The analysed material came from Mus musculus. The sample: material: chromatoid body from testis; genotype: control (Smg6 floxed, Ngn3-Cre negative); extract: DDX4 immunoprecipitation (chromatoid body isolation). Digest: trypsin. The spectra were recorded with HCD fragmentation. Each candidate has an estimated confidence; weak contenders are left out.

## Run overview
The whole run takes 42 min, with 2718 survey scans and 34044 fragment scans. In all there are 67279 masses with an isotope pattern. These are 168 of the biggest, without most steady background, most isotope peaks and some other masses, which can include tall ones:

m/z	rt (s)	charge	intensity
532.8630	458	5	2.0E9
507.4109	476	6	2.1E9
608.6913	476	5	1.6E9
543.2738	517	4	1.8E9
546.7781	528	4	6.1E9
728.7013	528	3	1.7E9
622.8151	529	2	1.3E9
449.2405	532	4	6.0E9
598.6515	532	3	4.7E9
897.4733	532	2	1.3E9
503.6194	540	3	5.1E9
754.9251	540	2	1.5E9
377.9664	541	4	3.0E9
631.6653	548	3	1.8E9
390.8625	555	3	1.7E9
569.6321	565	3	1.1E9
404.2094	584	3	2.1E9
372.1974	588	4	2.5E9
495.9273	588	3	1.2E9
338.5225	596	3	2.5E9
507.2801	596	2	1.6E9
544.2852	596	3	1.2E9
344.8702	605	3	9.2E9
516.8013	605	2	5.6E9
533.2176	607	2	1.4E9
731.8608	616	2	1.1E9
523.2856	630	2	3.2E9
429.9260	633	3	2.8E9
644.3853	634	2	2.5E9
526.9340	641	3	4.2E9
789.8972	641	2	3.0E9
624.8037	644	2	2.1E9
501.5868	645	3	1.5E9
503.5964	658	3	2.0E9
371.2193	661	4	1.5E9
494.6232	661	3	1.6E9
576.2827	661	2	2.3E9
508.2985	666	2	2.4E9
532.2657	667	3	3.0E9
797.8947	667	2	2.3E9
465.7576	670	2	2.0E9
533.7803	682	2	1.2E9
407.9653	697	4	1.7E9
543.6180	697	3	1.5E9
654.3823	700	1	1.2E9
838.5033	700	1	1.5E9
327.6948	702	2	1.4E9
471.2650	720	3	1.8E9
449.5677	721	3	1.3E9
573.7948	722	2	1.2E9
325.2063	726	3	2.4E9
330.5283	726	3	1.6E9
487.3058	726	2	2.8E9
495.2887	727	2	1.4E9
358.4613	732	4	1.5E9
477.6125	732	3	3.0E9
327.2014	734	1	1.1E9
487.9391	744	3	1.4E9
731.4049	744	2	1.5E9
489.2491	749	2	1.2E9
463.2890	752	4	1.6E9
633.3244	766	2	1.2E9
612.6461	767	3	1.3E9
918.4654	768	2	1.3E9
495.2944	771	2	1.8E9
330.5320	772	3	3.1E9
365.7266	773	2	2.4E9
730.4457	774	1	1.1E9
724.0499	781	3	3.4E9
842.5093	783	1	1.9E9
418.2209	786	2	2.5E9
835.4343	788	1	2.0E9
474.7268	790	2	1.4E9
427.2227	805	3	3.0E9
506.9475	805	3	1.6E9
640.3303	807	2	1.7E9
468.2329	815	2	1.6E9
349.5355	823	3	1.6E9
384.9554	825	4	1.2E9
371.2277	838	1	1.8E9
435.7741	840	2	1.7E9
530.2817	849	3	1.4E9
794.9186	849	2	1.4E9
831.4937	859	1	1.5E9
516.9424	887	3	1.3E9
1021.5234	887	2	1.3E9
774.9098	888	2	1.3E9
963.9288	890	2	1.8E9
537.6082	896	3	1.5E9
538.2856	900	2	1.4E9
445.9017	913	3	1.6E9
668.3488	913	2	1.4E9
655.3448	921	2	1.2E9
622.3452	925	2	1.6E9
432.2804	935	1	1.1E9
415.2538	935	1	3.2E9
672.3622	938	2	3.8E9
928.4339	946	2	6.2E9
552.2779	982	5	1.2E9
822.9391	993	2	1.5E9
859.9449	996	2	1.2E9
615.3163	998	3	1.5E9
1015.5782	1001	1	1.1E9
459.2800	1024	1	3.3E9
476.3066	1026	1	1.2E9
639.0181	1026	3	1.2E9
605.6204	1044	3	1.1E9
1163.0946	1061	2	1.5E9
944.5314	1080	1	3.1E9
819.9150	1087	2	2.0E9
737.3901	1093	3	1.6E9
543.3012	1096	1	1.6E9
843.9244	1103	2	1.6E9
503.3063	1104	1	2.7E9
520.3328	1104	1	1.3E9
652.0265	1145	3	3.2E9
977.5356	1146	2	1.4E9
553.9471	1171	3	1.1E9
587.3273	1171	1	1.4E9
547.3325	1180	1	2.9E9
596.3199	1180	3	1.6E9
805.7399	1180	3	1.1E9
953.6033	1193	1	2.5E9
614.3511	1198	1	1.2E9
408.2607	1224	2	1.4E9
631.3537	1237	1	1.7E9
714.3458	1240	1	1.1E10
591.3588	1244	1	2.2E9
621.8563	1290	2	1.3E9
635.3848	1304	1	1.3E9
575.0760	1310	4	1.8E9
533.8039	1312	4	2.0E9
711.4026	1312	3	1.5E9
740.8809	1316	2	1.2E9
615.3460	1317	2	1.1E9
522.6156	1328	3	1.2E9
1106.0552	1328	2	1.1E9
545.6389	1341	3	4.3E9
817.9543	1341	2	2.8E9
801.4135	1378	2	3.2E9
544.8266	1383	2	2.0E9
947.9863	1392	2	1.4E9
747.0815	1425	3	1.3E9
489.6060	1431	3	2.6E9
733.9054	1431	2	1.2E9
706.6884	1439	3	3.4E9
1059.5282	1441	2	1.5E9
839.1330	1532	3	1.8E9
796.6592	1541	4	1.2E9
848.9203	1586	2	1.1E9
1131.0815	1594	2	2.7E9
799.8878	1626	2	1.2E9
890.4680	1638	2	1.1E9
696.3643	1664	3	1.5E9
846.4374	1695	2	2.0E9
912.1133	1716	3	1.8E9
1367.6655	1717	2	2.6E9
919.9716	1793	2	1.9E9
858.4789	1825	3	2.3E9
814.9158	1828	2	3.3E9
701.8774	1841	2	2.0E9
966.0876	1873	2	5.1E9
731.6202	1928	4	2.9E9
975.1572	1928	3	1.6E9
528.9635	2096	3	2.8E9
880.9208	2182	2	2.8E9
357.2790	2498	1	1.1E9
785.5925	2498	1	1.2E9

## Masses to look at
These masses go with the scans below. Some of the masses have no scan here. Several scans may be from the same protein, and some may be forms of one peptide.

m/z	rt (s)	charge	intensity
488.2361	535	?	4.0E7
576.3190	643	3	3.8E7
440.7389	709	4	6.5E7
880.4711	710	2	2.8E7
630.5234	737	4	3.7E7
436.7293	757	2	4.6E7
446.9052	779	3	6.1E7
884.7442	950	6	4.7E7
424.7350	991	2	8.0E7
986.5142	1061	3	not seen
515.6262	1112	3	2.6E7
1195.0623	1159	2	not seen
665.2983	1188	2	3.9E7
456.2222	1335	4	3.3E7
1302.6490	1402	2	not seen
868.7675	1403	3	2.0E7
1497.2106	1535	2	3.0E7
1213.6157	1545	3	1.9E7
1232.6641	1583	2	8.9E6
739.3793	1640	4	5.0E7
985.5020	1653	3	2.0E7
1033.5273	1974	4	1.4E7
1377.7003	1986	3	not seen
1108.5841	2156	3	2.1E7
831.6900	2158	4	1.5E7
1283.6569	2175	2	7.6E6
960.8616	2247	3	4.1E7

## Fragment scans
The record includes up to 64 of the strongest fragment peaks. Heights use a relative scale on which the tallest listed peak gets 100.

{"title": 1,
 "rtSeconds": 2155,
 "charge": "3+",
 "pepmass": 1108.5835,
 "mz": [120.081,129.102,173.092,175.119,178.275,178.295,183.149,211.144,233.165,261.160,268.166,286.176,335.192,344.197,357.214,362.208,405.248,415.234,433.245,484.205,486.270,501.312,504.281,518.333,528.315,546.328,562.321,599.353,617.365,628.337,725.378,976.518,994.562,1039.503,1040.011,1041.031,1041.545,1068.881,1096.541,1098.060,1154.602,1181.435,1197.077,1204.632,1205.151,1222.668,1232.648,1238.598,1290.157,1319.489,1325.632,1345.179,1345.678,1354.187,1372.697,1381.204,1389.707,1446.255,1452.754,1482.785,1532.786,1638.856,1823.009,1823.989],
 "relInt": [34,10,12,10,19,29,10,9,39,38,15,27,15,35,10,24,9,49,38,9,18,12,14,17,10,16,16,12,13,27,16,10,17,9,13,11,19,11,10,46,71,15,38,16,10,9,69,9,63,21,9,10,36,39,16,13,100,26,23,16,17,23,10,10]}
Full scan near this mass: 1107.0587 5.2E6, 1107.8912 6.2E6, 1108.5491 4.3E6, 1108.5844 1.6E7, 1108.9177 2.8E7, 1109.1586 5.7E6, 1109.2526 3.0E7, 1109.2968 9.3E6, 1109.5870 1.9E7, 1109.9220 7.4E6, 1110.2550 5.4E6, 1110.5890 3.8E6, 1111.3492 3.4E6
Peptide: FLTALAQDGVINEEALSVTELDRIYGGLTSK
Posterior probability: 0.99
From: Programmed cell death 6-interacting protein (Pdcd6ip, Q9WU78)
Annotated peaks: 120.081 [imm. F], 129.102 [y1-H2O+], 173.092 [internal-TA], 233.165 [a2+], 261.160 [b2+], 268.166 [internal-LTA-H2O], 286.176 [internal-LTA], 335.192 [y3+], 344.197 [b3-H2O+], 357.214 [internal-TALA], 362.208 [b3+], 405.248 [a4+], 415.234 [b4-H2O+], 433.245 [b4+], 518.333 [a5+], 528.315 [b5-H2O+], 546.328 [b5+], 562.321 [y6+], 599.353 [b6-H2O+], 617.365 [b6+], 725.378 [y7+], 976.518 [y18++], 994.562 [y9+], 1041.031 [y19++], 1098.060 [y20++], 1154.602 [y21++], 1222.668 [y11+], 1232.648 [y23++], 1290.157 [y24++], 1345.179 [y25-H2O++], 1345.678 [y25-NH3++], 1354.187 [y25++], 1372.697 [b13+], 1381.204 [y26-NH3++], 1389.707 [y26++], 1446.255 [y27++], 1452.754 [y13+], 1638.856 [y15+], 1823.009 [y17+]

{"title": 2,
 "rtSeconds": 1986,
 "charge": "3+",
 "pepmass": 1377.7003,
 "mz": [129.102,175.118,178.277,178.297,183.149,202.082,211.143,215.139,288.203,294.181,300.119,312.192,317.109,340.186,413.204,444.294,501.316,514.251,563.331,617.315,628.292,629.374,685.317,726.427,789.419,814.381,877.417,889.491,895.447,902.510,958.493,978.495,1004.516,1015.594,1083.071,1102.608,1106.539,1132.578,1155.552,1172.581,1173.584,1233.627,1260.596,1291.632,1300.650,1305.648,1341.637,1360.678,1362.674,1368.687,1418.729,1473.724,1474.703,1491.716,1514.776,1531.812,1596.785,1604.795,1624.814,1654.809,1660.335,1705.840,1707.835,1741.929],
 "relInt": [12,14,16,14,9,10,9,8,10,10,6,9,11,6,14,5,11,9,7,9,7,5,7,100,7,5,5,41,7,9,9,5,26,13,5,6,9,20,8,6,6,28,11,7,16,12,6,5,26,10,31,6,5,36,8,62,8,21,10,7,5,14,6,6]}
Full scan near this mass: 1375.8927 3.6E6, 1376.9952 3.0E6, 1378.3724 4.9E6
Peptide: NSDLSPELLHQALLPLTSDNGPLTLEETQDYPQGGVLR
Posterior probability: 0.99
From: Cullin-9 (Cul9, Q80TT8)
Annotated peaks: 175.118 [y1+], 183.149 [internal-LP-CO], 202.082 [b2+], 211.143 [internal-LP], 215.139 [internal-LT], 288.203 [y2+], 294.181 [internal-PLT-H2O], 312.192 [internal-PLT], 317.109 [b3+], 340.186 [internal-PEL], 413.204 [internal-DLSP], 444.294 [y4+], 501.316 [y5+], 514.251 [internal-PLTSD], 617.315 [y11++], 628.292 [internal-PLTSDN], 629.374 [y6+], 726.427 [y7+], 889.491 [y8+], 958.493 [y17++], 978.495 [y18-NH3++], 1004.516 [y9+], 1132.578 [y10+], 1233.627 [y11+], 1291.632 [y24-H2O++], 1300.650 [y24++], 1305.648 [b12+], 1362.674 [y12+], 1418.729 [b13+], 1491.716 [y13+], 1514.776 [b14-NH3+], 1531.812 [b14+], 1604.795 [y14+], 1705.840 [y15+]

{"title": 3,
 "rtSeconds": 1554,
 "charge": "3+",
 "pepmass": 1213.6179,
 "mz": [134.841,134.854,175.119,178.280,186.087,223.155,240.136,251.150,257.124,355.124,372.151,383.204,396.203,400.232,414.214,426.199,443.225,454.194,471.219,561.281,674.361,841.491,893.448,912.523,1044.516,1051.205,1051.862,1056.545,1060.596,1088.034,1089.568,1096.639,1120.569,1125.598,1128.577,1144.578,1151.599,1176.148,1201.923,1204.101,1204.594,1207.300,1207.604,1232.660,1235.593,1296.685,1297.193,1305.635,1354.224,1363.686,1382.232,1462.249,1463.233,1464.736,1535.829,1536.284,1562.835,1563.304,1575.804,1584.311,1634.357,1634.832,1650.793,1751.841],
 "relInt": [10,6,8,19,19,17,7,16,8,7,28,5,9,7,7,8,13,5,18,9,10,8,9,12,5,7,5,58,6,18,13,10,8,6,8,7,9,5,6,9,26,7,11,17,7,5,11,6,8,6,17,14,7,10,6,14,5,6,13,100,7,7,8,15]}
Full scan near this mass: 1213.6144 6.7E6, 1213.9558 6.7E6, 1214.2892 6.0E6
Peptide: GQADVPFC[Carbamidomethyl]GNKNTETSRPSPEAVVALASLQLPAGR with an M+1 precursor
Posterior probability: 0.90
From: Cullin-9 (Cul9, Q80TT8)
Annotated peaks: 175.119 [y1+], 186.087 [b2+], 257.124 [b3+], 355.124 [b4-NH3+], 372.151 [b4+], 383.204 [y4-NH3+], 400.232 [y4+], 443.225 [a5+], 454.194 [b5-NH3+], 471.219 [b5+], 841.491 [y8+], 912.523 [y9+], 1060.596 [y21++], 1096.639 [y11+], 1207.604 [prec-NH3+++], 1232.660 [y24++], 1382.232 [y27++], 1462.249 [y28++], 1575.804 [y30-NH3++], 1584.311 [y30++]

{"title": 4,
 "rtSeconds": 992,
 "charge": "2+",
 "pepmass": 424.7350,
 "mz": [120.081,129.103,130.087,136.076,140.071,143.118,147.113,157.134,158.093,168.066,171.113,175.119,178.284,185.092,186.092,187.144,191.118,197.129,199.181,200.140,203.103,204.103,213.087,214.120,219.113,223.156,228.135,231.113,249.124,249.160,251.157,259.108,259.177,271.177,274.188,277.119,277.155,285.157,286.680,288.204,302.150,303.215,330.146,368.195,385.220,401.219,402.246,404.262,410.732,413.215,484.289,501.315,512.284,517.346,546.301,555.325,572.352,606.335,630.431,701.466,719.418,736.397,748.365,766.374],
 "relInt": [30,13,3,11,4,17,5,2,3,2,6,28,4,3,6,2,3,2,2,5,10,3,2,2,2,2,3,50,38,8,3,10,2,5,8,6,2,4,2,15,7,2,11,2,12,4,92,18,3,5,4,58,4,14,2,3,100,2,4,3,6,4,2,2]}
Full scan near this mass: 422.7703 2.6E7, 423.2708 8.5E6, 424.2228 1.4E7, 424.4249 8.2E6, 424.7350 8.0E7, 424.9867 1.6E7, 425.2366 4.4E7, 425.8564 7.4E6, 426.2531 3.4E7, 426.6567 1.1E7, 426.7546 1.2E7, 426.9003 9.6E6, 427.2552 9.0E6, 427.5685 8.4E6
Peptide: EFAVNLR
Posterior probability: 0.99
From: Cullin-9 (Cul9, Q80TT8)
Annotated peaks: 120.081 [imm. F], 143.118 [internal-AV-CO], 158.093 [y1-NH3+], 171.113 [internal-AV], 175.119 [y1+], 191.118 [internal-FA-CO], 200.140 [internal-NL-CO], 214.120 [internal-VN], 219.113 [internal-FA], 228.135 [internal-NL], 249.124 [a2+], 259.108 [b2-H2O+], 271.177 [y2-NH3+], 277.119 [b2+], 285.157 [internal-AVN], 286.680 [y5++], 288.204 [y2+], 330.146 [b3-H2O+], 385.220 [y3-NH3+], 402.246 [y3+], 484.289 [y4-NH3+], 501.315 [y4+], 555.325 [y5-NH3+], 572.352 [y5+], 719.418 [y6+]
Looks chimeric with: TEEGVHITEALITKR (4+), giving 303.215 [y2+], 404.262 [y3+], 517.346 [y4+], 630.431 [y5+], 701.466 [y6+], 766.374 [b7+]

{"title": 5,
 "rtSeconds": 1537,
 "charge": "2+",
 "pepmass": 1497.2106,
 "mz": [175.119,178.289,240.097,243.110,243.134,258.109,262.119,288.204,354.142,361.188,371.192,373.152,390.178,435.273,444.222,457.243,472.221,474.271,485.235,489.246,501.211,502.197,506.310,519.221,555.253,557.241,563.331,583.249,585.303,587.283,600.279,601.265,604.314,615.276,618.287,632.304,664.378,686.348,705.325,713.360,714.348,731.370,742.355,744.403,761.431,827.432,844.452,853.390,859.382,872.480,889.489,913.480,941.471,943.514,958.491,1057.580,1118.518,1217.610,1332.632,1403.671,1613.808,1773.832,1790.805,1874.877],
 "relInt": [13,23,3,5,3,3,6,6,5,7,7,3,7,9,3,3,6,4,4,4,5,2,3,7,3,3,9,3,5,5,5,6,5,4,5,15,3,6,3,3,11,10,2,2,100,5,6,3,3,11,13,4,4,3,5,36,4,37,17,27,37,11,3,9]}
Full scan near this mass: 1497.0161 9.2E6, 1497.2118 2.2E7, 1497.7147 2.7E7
Peptide: IEQNFVLNC[Carbamidomethyl]TC[Carbamidomethyl]PIADC[Carbamidomethyl]PAQPTGAFIR with an M+1 precursor
Posterior probability: 0.99
From: Cullin-9 (Cul9, Q80TT8)
Annotated peaks: 175.119 [y1+], 240.097 [internal-EQ-H2O], 243.110 [internal-QN], 243.134 [b2+], 258.109 [internal-EQ], 262.119 [internal-NF], 288.204 [y2+], 361.188 [internal-NFV], 371.192 [b3+], 390.178 [internal-QNF], 435.273 [y3+], 457.243 [a4+], 472.221 [internal-TC[Carbamidomethyl]PI], 474.271 [internal-NFVL], 485.235 [b4+], 489.246 [internal-QNFV], 506.310 [y4+], 519.221 [internal-EQNF], 557.241 [internal-PIADC[Carbamidomethyl]], 563.331 [y5+], 615.276 [b5-NH3+], 632.304 [b5+], 664.378 [y6+], 713.360 [b6-H2O+], 714.348 [b6-NH3+], 731.370 [b6+], 744.403 [y7-NH3+], 761.431 [y7+], 827.432 [b7-NH3+], 844.452 [b7+], 889.489 [y8+], 941.471 [b8-NH3+], 958.491 [b8+], 1057.580 [y10+], 1118.518 [b9+], 1217.610 [y11+], 1332.632 [y12+], 1403.671 [y13+], 1613.808 [y15+], 1773.832 [y16+], 1874.877 [y17+]

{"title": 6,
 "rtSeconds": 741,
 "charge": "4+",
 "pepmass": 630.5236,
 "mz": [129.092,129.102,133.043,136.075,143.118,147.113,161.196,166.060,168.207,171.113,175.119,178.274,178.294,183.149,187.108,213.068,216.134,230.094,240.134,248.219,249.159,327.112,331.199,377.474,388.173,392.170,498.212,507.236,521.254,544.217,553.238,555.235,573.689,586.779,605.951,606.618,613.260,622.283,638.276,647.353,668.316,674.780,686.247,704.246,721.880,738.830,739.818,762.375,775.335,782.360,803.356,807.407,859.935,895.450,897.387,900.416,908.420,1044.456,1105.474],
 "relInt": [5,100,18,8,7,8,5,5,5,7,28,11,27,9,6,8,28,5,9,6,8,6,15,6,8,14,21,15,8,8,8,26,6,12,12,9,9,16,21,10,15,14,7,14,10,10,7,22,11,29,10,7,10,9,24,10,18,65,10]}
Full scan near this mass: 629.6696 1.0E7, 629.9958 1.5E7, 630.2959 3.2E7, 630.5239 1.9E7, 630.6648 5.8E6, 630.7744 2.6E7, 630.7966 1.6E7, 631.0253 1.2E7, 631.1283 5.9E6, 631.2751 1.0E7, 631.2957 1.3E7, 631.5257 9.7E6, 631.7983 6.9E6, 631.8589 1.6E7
Peptide: C[Carbamidomethyl]PSC[Carbamidomethyl]QAPIEKNEGC[Carbamidomethyl]LHMTC[Carbamidomethyl]AR
Posterior probability: 0.90
From: Cullin-9 (Cul9, Q80TT8)
Annotated peaks: 133.043 [a1+], 175.119 [y1+], 230.094 [a2+], 327.112 [b3-H2O+], 388.173 [y6++], 507.236 [y4+], 544.217 [internal-PSC[Carbamidomethyl]QA], 553.238 [y9++], 605.951 [y15+++], 638.276 [y5+], 674.780 [y11++], 686.247 [b6-H2O+], 704.246 [b6+], 738.830 [y12++], 775.335 [y6+], 803.356 [y13++], 908.420 [y15++], 1105.474 [y9+]

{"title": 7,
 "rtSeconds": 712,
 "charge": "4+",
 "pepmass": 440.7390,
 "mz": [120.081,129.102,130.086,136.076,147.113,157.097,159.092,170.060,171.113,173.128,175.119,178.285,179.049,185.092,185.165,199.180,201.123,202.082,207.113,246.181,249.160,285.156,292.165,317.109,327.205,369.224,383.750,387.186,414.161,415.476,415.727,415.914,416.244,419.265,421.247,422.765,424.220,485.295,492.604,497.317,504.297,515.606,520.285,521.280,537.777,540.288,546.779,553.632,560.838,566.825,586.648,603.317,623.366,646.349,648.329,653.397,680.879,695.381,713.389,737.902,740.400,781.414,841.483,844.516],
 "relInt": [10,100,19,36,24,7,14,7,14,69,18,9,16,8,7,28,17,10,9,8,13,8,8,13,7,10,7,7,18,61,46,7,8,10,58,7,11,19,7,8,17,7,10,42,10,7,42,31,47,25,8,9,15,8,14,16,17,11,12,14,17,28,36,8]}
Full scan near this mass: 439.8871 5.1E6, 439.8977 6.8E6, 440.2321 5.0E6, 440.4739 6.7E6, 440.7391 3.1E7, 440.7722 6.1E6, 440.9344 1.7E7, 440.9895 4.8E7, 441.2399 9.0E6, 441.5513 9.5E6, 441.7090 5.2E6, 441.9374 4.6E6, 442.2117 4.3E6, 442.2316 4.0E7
Peptide: TPSNDLYKPLRAEGAK
Posterior probability: 0.99
From: Programmed cell death 6-interacting protein (Pdcd6ip, Q9WU78)
Annotated peaks: 129.102 [y1-H2O+], 130.086 [y1-NH3+], 136.076 [imm. Y], 147.113 [y1+], 171.113 [a2+], 201.123 [y2-NH3+], 317.109 [internal-SND], 387.186 [y4-NH3+], 414.161 [internal-PSND], 415.476 [y15++++], 415.727 [y15++++ isotope], 415.914 [y11+++], 421.247 [y8++], 485.295 [y9++], 521.280 [y14+++], 553.632 [y15+++], 566.825 [y10++], 623.366 [y11++], 680.879 [y12++], 737.902 [y13++], 781.414 [y14++], 841.483 [y8+]

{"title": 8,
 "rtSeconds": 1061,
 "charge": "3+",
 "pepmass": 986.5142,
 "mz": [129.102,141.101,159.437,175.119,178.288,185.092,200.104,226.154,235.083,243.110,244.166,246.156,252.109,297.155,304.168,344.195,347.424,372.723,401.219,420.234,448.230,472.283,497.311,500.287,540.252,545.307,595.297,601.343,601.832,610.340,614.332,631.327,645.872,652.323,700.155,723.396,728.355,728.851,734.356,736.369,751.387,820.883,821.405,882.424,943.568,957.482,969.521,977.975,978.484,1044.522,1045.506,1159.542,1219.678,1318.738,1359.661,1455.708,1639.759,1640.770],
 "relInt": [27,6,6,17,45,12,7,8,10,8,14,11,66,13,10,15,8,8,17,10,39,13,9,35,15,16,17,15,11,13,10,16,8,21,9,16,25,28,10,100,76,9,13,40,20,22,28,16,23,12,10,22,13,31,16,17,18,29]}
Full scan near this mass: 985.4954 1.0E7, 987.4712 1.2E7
Peptide: KLPQHLSTVGTGVPSPAQDSPEAELSSPK
Posterior probability: 0.90
From: La ribonucleoprotein 1B (Larp1b, F6U5V1)
Annotated peaks: 129.102 [y1-H2O+], 226.154 [y2-H2O+], 244.166 [y2+], 601.343 [b12-H2O++], 601.832 [b12-NH3++], 610.340 [b12++], 728.355 [y14++], 728.851 [y14++ isotope], 957.482 [y9+], 1044.522 [y10+], 1159.542 [y11+], 1219.678 [b12+], 1318.738 [b13+], 1455.708 [y14+], 1639.759 [y16+], 1640.770 [y16+ isotope]

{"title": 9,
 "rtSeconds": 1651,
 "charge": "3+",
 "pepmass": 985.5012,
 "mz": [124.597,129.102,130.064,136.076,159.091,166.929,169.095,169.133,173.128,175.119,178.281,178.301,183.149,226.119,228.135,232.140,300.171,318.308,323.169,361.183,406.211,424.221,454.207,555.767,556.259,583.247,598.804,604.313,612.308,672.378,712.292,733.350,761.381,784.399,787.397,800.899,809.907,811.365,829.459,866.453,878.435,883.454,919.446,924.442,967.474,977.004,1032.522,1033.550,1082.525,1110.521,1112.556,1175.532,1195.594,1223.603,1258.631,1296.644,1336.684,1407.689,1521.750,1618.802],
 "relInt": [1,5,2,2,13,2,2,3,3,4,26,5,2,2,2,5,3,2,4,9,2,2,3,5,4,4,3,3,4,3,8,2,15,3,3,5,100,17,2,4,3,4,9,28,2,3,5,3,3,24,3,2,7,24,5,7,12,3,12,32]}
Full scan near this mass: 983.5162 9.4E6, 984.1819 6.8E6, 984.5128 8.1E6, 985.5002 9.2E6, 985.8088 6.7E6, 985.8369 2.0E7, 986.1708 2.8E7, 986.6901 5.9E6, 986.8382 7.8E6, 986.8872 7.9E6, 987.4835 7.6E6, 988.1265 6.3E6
Peptide: SQTHEEVLWLIPPQTYLSVEKDEGR
Posterior probability: 0.99
From: Cullin-9 (Cul9, Q80TT8)
Annotated peaks: 136.076 [imm. Y], 159.091 [imm. W], 175.119 [y1+], 226.119 [internal-PQ], 232.140 [y2+], 300.171 [internal-LW], 323.169 [internal-PPQ], 361.183 [y3+], 424.221 [internal-PPQT], 454.207 [b4+], 555.767 [b9++], 583.247 [b5+], 604.313 [y5+], 612.308 [b10++], 712.292 [b6+], 733.350 [y6+], 761.381 [y13++], 800.899 [y14-H2O++], 809.907 [y14++], 811.365 [b7+], 866.453 [y15++], 919.446 [y8+], 924.442 [b8+], 1032.522 [y9+], 1082.525 [a9+], 1110.521 [b9+], 1195.594 [y10+], 1223.603 [b10+], 1296.644 [y11+], 1336.684 [b11+], 1407.689 [y12-NH3+], 1521.750 [y13+], 1618.802 [y14+]

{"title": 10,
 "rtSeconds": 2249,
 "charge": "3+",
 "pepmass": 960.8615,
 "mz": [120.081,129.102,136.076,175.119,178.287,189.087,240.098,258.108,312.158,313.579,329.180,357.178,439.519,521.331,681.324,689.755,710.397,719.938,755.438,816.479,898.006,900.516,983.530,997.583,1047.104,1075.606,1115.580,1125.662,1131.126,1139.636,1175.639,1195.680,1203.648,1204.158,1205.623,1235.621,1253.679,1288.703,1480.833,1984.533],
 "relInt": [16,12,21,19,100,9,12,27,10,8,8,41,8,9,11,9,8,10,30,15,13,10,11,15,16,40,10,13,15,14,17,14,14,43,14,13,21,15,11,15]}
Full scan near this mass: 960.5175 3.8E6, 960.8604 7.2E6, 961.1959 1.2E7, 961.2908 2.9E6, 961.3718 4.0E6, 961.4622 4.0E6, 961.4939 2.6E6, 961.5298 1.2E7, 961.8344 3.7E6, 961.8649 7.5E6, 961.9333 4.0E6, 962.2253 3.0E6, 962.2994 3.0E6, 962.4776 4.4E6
Peptide: STSVVEQGGIQTVDQLIKELPELLQR
Posterior probability: 0.90
From: Programmed cell death 6-interacting protein (Pdcd6ip, Q9WU78)
Annotated peaks: 175.119 [y1+], 189.087 [b2+], 258.108 [b3-H2O+], 329.180 [internal-QTV], 357.178 [b4-H2O+], 755.438 [y6+], 898.006 [y15++], 997.583 [y8+], 1047.104 [y18++], 1075.606 [y19++], 1125.662 [y9+], 1131.126 [y20-NH3++], 1139.636 [y20++], 1204.158 [y21++], 1253.679 [y22++]

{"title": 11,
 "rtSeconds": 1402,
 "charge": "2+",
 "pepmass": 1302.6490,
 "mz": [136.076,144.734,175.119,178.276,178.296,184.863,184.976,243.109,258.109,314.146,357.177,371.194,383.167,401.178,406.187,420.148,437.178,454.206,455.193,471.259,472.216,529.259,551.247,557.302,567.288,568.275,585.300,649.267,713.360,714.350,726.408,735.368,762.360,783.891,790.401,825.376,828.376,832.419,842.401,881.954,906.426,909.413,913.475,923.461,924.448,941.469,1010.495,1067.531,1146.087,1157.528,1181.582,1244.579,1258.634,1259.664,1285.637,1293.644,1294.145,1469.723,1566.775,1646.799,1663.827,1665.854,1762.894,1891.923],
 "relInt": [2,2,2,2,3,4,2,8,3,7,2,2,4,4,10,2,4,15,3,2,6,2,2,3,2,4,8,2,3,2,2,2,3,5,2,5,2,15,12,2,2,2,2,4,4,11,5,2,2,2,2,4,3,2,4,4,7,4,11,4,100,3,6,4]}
Peptide: NQASAIQEVPPPKSFTFLQDAC[Carbamidomethyl]R
Posterior probability: 0.99
From: Cullin-9 (Cul9, Q80TT8)
Annotated peaks: 175.119 [y1+], 243.109 [b2+], 258.109 [internal-QE], 314.146 [b3+], 357.177 [internal-QEV], 371.194 [internal-IQE], 383.167 [b4-H2O+], 401.178 [b4+], 406.187 [y3+], 454.206 [b5-H2O+], 455.193 [b5-NH3+], 472.216 [b5+], 557.302 [a6+], 567.288 [b6-H2O+], 568.275 [b6-NH3+], 585.300 [b6+], 649.267 [y5+], 713.360 [b7+], 735.368 [y12++], 762.360 [y6+], 783.891 [y13++], 825.376 [b8-NH3+], 832.419 [y14++], 842.401 [b8+], 881.954 [y15++], 913.475 [a9+], 923.461 [b9-H2O+], 924.448 [b9-NH3+], 941.469 [b9+], 1010.495 [y17++], 1146.087 [y20++], 1157.528 [y9+], 1244.579 [y10+], 1293.644 [prec-H2O++], 1294.145 [prec-NH3++], 1469.723 [y12+], 1566.775 [y13+], 1646.799 [y14-NH3+], 1663.827 [y14+], 1762.894 [y15+], 1891.923 [y16+]

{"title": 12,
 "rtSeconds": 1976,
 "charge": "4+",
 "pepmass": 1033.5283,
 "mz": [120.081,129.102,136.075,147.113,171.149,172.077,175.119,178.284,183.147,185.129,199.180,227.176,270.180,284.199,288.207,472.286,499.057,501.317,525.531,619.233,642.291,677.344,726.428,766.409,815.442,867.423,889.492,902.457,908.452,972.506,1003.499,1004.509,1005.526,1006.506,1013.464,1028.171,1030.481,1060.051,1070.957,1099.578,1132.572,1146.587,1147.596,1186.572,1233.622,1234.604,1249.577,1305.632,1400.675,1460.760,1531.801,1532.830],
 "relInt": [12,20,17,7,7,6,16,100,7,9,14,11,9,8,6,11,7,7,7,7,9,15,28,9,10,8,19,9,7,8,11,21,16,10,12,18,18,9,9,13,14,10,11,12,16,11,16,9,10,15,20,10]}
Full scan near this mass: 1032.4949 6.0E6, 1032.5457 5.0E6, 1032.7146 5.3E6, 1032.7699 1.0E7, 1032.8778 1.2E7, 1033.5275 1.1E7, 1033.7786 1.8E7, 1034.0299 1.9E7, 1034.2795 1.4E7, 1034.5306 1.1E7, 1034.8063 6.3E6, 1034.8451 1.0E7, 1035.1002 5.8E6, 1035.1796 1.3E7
Same neutral mass as scan 2, in a different charge state and at about the same time. The peaks in common include that scan's y1+, y2+, y5+, y7+, y8+, y9+, y10+ and y11+.
Peptide: NSDLSPELLHQALLPLTSDNGPLTLEETQDYPQGGVLR
Posterior probability: 0.90
From: Cullin-9 (Cul9, Q80TT8)
Annotated peaks: 136.075 [imm. Y], 175.119 [y1+], 270.180 [internal-GVL], 288.207 [y2+], 501.317 [y5+], 726.428 [y7+], 766.409 [b14++], 889.492 [y8+], 1004.509 [y9+], 1099.578 [b21-H2O++], 1132.572 [y10+], 1186.572 [y22-H2O++], 1233.622 [y11+], 1234.604 [b11+], 1305.632 [b12+], 1531.801 [b14+]

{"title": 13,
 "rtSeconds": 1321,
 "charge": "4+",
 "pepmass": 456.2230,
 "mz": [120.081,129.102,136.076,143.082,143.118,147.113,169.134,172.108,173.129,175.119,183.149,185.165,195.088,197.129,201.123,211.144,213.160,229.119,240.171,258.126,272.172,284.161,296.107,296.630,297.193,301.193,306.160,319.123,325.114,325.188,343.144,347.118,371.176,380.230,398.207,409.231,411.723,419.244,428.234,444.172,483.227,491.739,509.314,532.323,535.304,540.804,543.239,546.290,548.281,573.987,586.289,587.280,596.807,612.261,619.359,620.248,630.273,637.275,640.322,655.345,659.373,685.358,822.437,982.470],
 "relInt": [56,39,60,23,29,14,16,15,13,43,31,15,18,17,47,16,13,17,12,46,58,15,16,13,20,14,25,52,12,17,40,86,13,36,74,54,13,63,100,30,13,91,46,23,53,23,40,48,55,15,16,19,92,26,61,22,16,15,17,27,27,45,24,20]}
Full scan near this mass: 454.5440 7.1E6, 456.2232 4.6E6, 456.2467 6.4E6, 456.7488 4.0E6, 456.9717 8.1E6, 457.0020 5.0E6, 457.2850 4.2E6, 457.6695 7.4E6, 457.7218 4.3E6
Peptide: C[Carbamidomethyl]WPVSPLC[Carbamidomethyl]YLHHPR
Posterior probability: 0.99
From: Cullin-9 (Cul9, Q80TT8)
Annotated peaks: 136.076 [imm. Y], 169.134 [internal-PV-CO], 175.119 [y1+], 183.149 [internal-PL-CO], 197.129 [internal-PV], 211.144 [internal-PL], 272.172 [y2+], 284.161 [internal-PVS], 319.123 [a2+], 347.118 [b2+], 371.176 [internal-PLC[Carbamidomethyl]], 398.207 [y9+++], 409.231 [y3+], 411.723 [y6++], 444.172 [b3+], 483.227 [y7-NH3++], 491.739 [y7++], 543.239 [b4+], 546.290 [y4+], 548.281 [y8++], 596.807 [y9++], 612.261 [b5-H2O+], 630.273 [b5+], 640.322 [y10++], 659.373 [y5+], 822.437 [y6+], 982.470 [y7+]

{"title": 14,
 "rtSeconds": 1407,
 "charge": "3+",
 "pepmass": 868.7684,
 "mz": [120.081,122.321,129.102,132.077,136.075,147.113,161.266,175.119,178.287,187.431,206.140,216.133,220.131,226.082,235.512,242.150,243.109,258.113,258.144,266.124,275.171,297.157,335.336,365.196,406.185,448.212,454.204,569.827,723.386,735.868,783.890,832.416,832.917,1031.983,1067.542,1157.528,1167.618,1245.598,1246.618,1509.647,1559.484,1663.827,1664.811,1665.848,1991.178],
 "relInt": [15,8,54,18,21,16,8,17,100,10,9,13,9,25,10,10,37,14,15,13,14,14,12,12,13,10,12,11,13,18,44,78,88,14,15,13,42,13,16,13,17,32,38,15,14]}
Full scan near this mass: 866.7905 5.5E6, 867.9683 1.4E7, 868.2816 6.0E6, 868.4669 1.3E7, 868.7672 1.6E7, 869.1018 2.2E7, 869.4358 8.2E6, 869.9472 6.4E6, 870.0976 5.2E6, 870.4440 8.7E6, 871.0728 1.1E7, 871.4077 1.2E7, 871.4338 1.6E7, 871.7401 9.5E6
The same neutral mass as scan 11, in a different charge state and at about the same time. Recurring here: that scan's b2+, y1+, y3+, y13++, y14+ and y14++.
Peptide: NQASAIQEVPPPKSFTFLQDAC[Carbamidomethyl]R
Posterior probability: 0.90
From: Cullin-9 (Cul9, Q80TT8)
Annotated peaks: 120.081 [imm. F], 175.119 [y1+], 226.082 [b2-NH3+], 243.109 [b2+], 406.185 [y3+], 454.204 [b5-H2O+], 783.890 [y13++], 832.416 [y14++], 832.917 [y14++ isotope], 1663.827 [y14+]

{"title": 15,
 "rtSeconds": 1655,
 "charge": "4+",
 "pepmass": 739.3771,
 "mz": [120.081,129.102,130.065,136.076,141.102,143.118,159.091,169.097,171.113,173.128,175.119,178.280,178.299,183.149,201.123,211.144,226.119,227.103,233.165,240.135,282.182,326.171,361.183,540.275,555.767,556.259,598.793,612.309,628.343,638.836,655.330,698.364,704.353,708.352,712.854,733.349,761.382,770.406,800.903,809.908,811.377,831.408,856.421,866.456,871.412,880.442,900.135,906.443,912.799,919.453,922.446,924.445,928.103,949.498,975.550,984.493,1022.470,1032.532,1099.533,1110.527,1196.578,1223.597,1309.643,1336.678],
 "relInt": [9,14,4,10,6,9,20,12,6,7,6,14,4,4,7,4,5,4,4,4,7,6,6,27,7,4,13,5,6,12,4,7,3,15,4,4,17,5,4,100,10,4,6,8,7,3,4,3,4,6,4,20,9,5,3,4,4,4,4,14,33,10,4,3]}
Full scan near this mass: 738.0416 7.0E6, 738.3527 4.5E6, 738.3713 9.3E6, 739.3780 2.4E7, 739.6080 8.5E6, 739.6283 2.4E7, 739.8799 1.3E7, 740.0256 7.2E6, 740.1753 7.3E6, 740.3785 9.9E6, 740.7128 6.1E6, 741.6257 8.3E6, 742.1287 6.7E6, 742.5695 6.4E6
Same neutral mass as scan 9, at another charge and at about the same time. Shared peaks include scan 9's y1+, y3+, y6+, y8+, y9+, y13++, y14++ and y15++.
Peptide: SQTHEEVLWLIPPQTYLSVEKDEGR
Posterior probability: 0.99
From: Cullin-9 (Cul9, Q80TT8)
Annotated peaks: 136.076 [imm. Y], 159.091 [imm. W], 173.128 [internal-LS-CO], 175.119 [y1+], 183.149 [internal-IP-CO], 201.123 [internal-LS], 211.144 [internal-IP], 226.119 [internal-PQ], 361.183 [y3+], 540.275 [y14+++], 555.767 [b9++], 612.309 [b10++], 704.353 [y12-NH3++], 712.854 [y12++], 733.349 [y6+], 761.382 [y13++], 800.903 [y14-H2O++], 809.908 [y14++], 866.456 [y15++], 880.442 [b15++], 906.443 [b8-H2O+], 919.453 [y8+], 924.445 [b8+], 1032.532 [y9+], 1110.527 [b9+], 1223.597 [b10+], 1336.678 [b11+]

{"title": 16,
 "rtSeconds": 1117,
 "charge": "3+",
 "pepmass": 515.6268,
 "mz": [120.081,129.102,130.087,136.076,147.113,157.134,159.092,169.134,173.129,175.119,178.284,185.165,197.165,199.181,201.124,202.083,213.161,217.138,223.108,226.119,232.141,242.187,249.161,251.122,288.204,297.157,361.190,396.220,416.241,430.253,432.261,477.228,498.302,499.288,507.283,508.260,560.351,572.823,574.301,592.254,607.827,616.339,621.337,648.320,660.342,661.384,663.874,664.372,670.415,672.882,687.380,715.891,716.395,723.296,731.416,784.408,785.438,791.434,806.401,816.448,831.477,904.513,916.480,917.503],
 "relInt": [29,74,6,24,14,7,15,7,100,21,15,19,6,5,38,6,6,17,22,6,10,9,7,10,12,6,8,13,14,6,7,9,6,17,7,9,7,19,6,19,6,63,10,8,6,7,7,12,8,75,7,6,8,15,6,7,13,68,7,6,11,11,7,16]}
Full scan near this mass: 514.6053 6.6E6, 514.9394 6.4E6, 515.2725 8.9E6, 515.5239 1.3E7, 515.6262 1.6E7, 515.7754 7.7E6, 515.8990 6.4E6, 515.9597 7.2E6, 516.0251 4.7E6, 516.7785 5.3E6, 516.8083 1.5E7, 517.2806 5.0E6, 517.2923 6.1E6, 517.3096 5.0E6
Peptide: SLLSNLDEIKKER
Posterior probability: 0.99
From: Programmed cell death 6-interacting protein (Pdcd6ip, Q9WU78)
Annotated peaks: 173.129 [a2+], 175.119 [y1+], 201.124 [b2+], 432.261 [y3+], 507.283 [y8-NH3++], 560.351 [y4+], 572.823 [y9++], 607.827 [y10-NH3++], 616.339 [y10++], 663.874 [y11-H2O++], 664.372 [y11-NH3++], 672.882 [y11++], 917.503 [y7+]

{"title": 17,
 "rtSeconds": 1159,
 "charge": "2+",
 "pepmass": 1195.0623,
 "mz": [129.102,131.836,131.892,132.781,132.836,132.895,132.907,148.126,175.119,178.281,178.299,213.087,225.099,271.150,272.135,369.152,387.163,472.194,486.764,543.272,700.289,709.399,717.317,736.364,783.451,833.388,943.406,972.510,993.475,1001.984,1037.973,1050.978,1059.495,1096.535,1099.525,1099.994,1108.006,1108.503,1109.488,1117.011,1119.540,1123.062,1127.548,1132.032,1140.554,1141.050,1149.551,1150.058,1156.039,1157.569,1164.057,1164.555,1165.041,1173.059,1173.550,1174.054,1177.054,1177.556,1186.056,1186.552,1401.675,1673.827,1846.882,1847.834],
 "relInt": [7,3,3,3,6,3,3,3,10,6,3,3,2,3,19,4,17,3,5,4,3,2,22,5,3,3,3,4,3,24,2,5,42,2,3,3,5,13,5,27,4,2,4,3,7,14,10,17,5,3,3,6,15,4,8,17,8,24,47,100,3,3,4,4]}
Peptide: RDDRPQVLMYATPEPMGPC[Carbamidomethyl]R
Posterior probability: 0.90
From: Cullin-9 (Cul9, Q80TT8)
Annotated peaks: 175.119 [y1+], 272.135 [b2+], 369.152 [b3-H2O+], 387.163 [b3+], 472.194 [y4-NH3+], 700.289 [y6-NH3+], 717.317 [y6+], 943.406 [y8+], 993.475 [y17-NH3++], 1001.984 [y17++], 1050.978 [y18-NH3++], 1059.495 [y18++], 1108.006 [b19++], 1108.503 [y19-NH3++], 1117.011 [y19++], 1186.056 [prec-H2O++], 1186.552 [prec-NH3++], 1846.882 [y16+]

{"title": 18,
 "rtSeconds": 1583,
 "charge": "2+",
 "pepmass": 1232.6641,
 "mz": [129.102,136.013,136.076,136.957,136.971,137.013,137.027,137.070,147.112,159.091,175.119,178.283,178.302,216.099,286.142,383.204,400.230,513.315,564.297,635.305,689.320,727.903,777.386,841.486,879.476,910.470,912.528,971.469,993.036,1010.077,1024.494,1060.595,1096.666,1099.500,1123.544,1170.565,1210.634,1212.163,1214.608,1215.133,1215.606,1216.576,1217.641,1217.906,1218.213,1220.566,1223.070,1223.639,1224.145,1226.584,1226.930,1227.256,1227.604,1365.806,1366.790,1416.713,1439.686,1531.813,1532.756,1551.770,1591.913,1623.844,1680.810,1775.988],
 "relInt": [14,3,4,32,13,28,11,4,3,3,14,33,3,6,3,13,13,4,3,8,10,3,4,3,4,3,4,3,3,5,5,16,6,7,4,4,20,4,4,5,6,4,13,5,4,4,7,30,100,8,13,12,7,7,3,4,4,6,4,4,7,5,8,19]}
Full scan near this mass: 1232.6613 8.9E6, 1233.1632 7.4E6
Peptide: NTETSRPSPEAVVALASLQLPAGR
Posterior probability: 0.99
From: Cullin-9 (Cul9, Q80TT8)
Annotated peaks: 175.119 [y1+], 216.099 [b2+], 383.204 [y4-NH3+], 400.230 [y4+], 513.315 [y5+], 635.305 [b12++], 689.320 [b6+], 841.486 [y8+], 912.528 [y9+], 1010.077 [y20++], 1060.595 [y21++], 1099.500 [b10+], 1223.639 [prec-H2O++], 1224.145 [prec-NH3++], 1365.806 [y14+], 1591.913 [y16+], 1623.844 [b16+], 1775.988 [y18+]

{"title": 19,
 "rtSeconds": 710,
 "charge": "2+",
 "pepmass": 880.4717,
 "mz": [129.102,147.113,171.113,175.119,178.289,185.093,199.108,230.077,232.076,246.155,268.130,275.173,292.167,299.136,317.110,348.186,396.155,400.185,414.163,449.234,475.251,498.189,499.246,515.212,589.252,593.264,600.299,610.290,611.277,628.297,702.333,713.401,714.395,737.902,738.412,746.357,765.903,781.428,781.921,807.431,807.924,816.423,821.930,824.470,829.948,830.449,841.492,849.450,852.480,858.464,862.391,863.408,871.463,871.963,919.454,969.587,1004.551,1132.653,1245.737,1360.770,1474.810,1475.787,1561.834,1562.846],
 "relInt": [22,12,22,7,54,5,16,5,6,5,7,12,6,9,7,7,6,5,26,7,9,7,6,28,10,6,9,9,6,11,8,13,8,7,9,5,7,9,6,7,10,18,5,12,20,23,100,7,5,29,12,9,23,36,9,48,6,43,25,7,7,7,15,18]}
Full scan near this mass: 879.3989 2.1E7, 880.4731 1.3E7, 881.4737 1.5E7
Same neutral mass as scan 7, in a different charge state and at about the same time. Shared peaks include that scan's y1+, y8+, y13++ and y14++.
Peptide: TPSNDLYKPLRAEGAK
Posterior probability: 0.99
From: Programmed cell death 6-interacting protein (Pdcd6ip, Q9WU78)
Annotated peaks: 129.102 [y1-H2O+], 147.113 [y1+], 171.113 [a2+], 185.093 [internal-PS], 199.108 [b2+], 230.077 [internal-ND], 268.130 [b3-H2O+], 275.173 [y3+], 292.167 [internal-YK], 299.136 [internal-PSN], 317.110 [internal-SND], 400.185 [b4+], 414.163 [internal-PSND], 475.251 [y5+], 498.189 [b5-NH3+], 515.212 [b5+], 600.299 [a6+], 610.290 [b6-H2O+], 611.277 [b6-NH3+], 628.297 [b6+], 737.902 [y13++], 781.428 [y14++], 807.431 [b15++], 824.470 [y8-NH3+], 829.948 [y15++], 830.449 [y15++ isotope], 841.492 [y8+], 871.463 [prec-H2O++], 871.963 [prec-NH3++], 919.454 [b8+], 969.587 [y9+], 1132.653 [y10+], 1245.737 [y11+], 1360.770 [y12+], 1474.810 [y13+], 1561.834 [y14+], 1562.846 [y14+ isotope]

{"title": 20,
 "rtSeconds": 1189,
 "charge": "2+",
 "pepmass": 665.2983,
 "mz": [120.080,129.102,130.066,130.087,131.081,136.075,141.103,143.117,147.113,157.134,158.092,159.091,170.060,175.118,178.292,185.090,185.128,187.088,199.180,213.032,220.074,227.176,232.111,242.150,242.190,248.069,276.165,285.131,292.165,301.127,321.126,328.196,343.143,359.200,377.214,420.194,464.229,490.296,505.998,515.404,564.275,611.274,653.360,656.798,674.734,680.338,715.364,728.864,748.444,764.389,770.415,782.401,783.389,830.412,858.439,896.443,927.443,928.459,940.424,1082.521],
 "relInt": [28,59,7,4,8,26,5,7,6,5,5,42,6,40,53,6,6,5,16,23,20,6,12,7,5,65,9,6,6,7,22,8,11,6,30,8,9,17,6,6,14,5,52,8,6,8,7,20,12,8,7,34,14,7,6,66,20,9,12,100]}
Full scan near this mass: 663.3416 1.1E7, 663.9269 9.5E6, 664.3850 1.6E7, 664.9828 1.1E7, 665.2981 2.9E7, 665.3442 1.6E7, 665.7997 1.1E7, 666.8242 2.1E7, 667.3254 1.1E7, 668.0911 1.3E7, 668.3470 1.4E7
Peptide: SC[Carbamidomethyl]WNEYLTTR
Posterior probability: 0.99
From: Cullin-9 (Cul9, Q80TT8)
Annotated peaks: 136.075 [imm. Y], 158.092 [y1-NH3+], 159.091 [imm. W], 175.118 [y1+], 220.074 [a2+], 248.069 [b2+], 276.165 [y2+], 301.127 [internal-WN], 359.200 [y3-H2O+], 377.214 [y3+], 490.296 [y4+], 653.360 [y5+], 764.389 [y6-H2O+], 782.401 [y6+], 896.443 [y7+], 1082.521 [y8+]

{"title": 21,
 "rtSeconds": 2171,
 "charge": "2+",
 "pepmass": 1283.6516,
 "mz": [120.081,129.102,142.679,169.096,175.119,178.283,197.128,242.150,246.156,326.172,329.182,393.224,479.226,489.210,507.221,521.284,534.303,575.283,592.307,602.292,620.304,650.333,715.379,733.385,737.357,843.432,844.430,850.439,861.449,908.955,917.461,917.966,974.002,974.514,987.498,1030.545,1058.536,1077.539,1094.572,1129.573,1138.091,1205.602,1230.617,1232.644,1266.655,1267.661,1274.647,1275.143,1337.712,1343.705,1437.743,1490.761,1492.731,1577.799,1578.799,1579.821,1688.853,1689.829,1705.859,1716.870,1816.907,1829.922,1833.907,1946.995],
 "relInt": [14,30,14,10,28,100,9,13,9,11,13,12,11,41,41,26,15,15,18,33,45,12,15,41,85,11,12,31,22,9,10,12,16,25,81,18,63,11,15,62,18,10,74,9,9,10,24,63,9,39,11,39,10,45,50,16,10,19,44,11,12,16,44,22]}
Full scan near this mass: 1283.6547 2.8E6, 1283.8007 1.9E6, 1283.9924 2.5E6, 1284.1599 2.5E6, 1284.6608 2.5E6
Peptide: SGFSGALLQQSFLTAAHISEQFAR
Posterior probability: 0.99
From: Cullin-9 (Cul9, Q80TT8)
Annotated peaks: 120.081 [imm. F], 175.119 [y1+], 242.150 [internal-LQ], 246.156 [y2+], 329.182 [internal-SGAL], 393.224 [y3+], 479.226 [a6+], 489.210 [b6-H2O+], 507.221 [b6+], 521.284 [y4+], 592.307 [a7+], 602.292 [b7-H2O+], 620.304 [b7+], 650.333 [y5+], 715.379 [b8-H2O+], 733.385 [b8+], 737.357 [y6+], 843.432 [b9-H2O+], 844.430 [b9-NH3+], 850.439 [y7+], 861.449 [b9+], 908.955 [y16-NH3++], 917.461 [y16++], 917.966 [y16++ isotope], 974.002 [y17++], 987.498 [y8+], 1030.545 [y18++], 1058.536 [y9+], 1094.572 [y20++], 1129.573 [y10+], 1138.091 [y21++], 1205.602 [b12-H2O+], 1230.617 [y11+], 1274.647 [prec-H2O++], 1275.143 [prec-NH3++], 1343.705 [y12+], 1437.743 [b14+], 1490.761 [y13+], 1577.799 [y14+], 1578.799 [y14+ isotope], 1579.821 [b16+], 1688.853 [y15-NH3+], 1705.859 [y15+], 1716.870 [b17+], 1816.907 [y16-NH3+], 1829.922 [b18+], 1833.907 [y16+], 1946.995 [y17+]

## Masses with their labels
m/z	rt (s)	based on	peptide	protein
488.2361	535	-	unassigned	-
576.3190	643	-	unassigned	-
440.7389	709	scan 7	TPSNDLYKPLRAEGAK	Pdcd6ip
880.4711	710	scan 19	TPSNDLYKPLRAEGAK	Pdcd6ip
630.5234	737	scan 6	C[Carbamidomethyl]PSC[Carbamidomethyl]QAPIEKNEGC[Carbamidomethyl]LHMTC[Carbamidomethyl]AR	Cul9
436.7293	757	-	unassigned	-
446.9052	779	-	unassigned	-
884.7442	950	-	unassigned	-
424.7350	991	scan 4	EFAVNLR	Cul9
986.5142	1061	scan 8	KLPQHLSTVGTGVPSPAQDSPEAELSSPK	Larp1b
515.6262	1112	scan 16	SLLSNLDEIKKER	Pdcd6ip
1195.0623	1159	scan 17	RDDRPQVLMYATPEPMGPC[Carbamidomethyl]R	Cul9
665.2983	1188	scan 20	SC[Carbamidomethyl]WNEYLTTR	Cul9
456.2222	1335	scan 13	C[Carbamidomethyl]WPVSPLC[Carbamidomethyl]YLHHPR	Cul9
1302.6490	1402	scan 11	NQASAIQEVPPPKSFTFLQDAC[Carbamidomethyl]R	Cul9
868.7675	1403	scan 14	NQASAIQEVPPPKSFTFLQDAC[Carbamidomethyl]R	Cul9
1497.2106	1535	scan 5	IEQNFVLNC[Carbamidomethyl]TC[Carbamidomethyl]PIADC[Carbamidomethyl]PAQPTGAFIR with an M+1 precursor	Cul9
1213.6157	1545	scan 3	GQADVPFC[Carbamidomethyl]GNKNTETSRPSPEAVVALASLQLPAGR with an M+1 precursor	Cul9
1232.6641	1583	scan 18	NTETSRPSPEAVVALASLQLPAGR	Cul9
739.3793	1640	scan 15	SQTHEEVLWLIPPQTYLSVEKDEGR	Cul9
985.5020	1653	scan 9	SQTHEEVLWLIPPQTYLSVEKDEGR	Cul9
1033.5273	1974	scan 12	NSDLSPELLHQALLPLTSDNGPLTLEETQDYPQGGVLR	Cul9
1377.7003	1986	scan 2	NSDLSPELLHQALLPLTSDNGPLTLEETQDYPQGGVLR	Cul9
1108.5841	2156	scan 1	FLTALAQDGVINEEALSVTELDRIYGGLTSK	Pdcd6ip
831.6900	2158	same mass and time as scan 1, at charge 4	FLTALAQDGVINEEALSVTELDRIYGGLTSK	Pdcd6ip
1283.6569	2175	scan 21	SGFSGALLQQSFLTAAHISEQFAR	Cul9
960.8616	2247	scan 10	STSVVEQGGIQTVDQLIKELPELLQR	Pdcd6ip

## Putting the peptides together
- Scans 1, 7, 10, 16 and 19: 4 peptides of Programmed cell death 6-interacting protein (Pdcd6ip, Q9WU78). These scans cover residues 421-446, 479-494, 554-566 and 584-614 of its 869 residues.
- Scans 2, 3, 4, 5, 6, 9, 11, 12, 13, 14, 15, 17, 18, 20 and 21: 12 peptides of Cullin-9 (Cul9, Q80TT8). These scans cover residues 1532-1555, 1707-1720, 1799-1836, 1842-1866, 1945-1999, 2099-2134, 2240-2260 and 2312-2341 of its 2530 residues.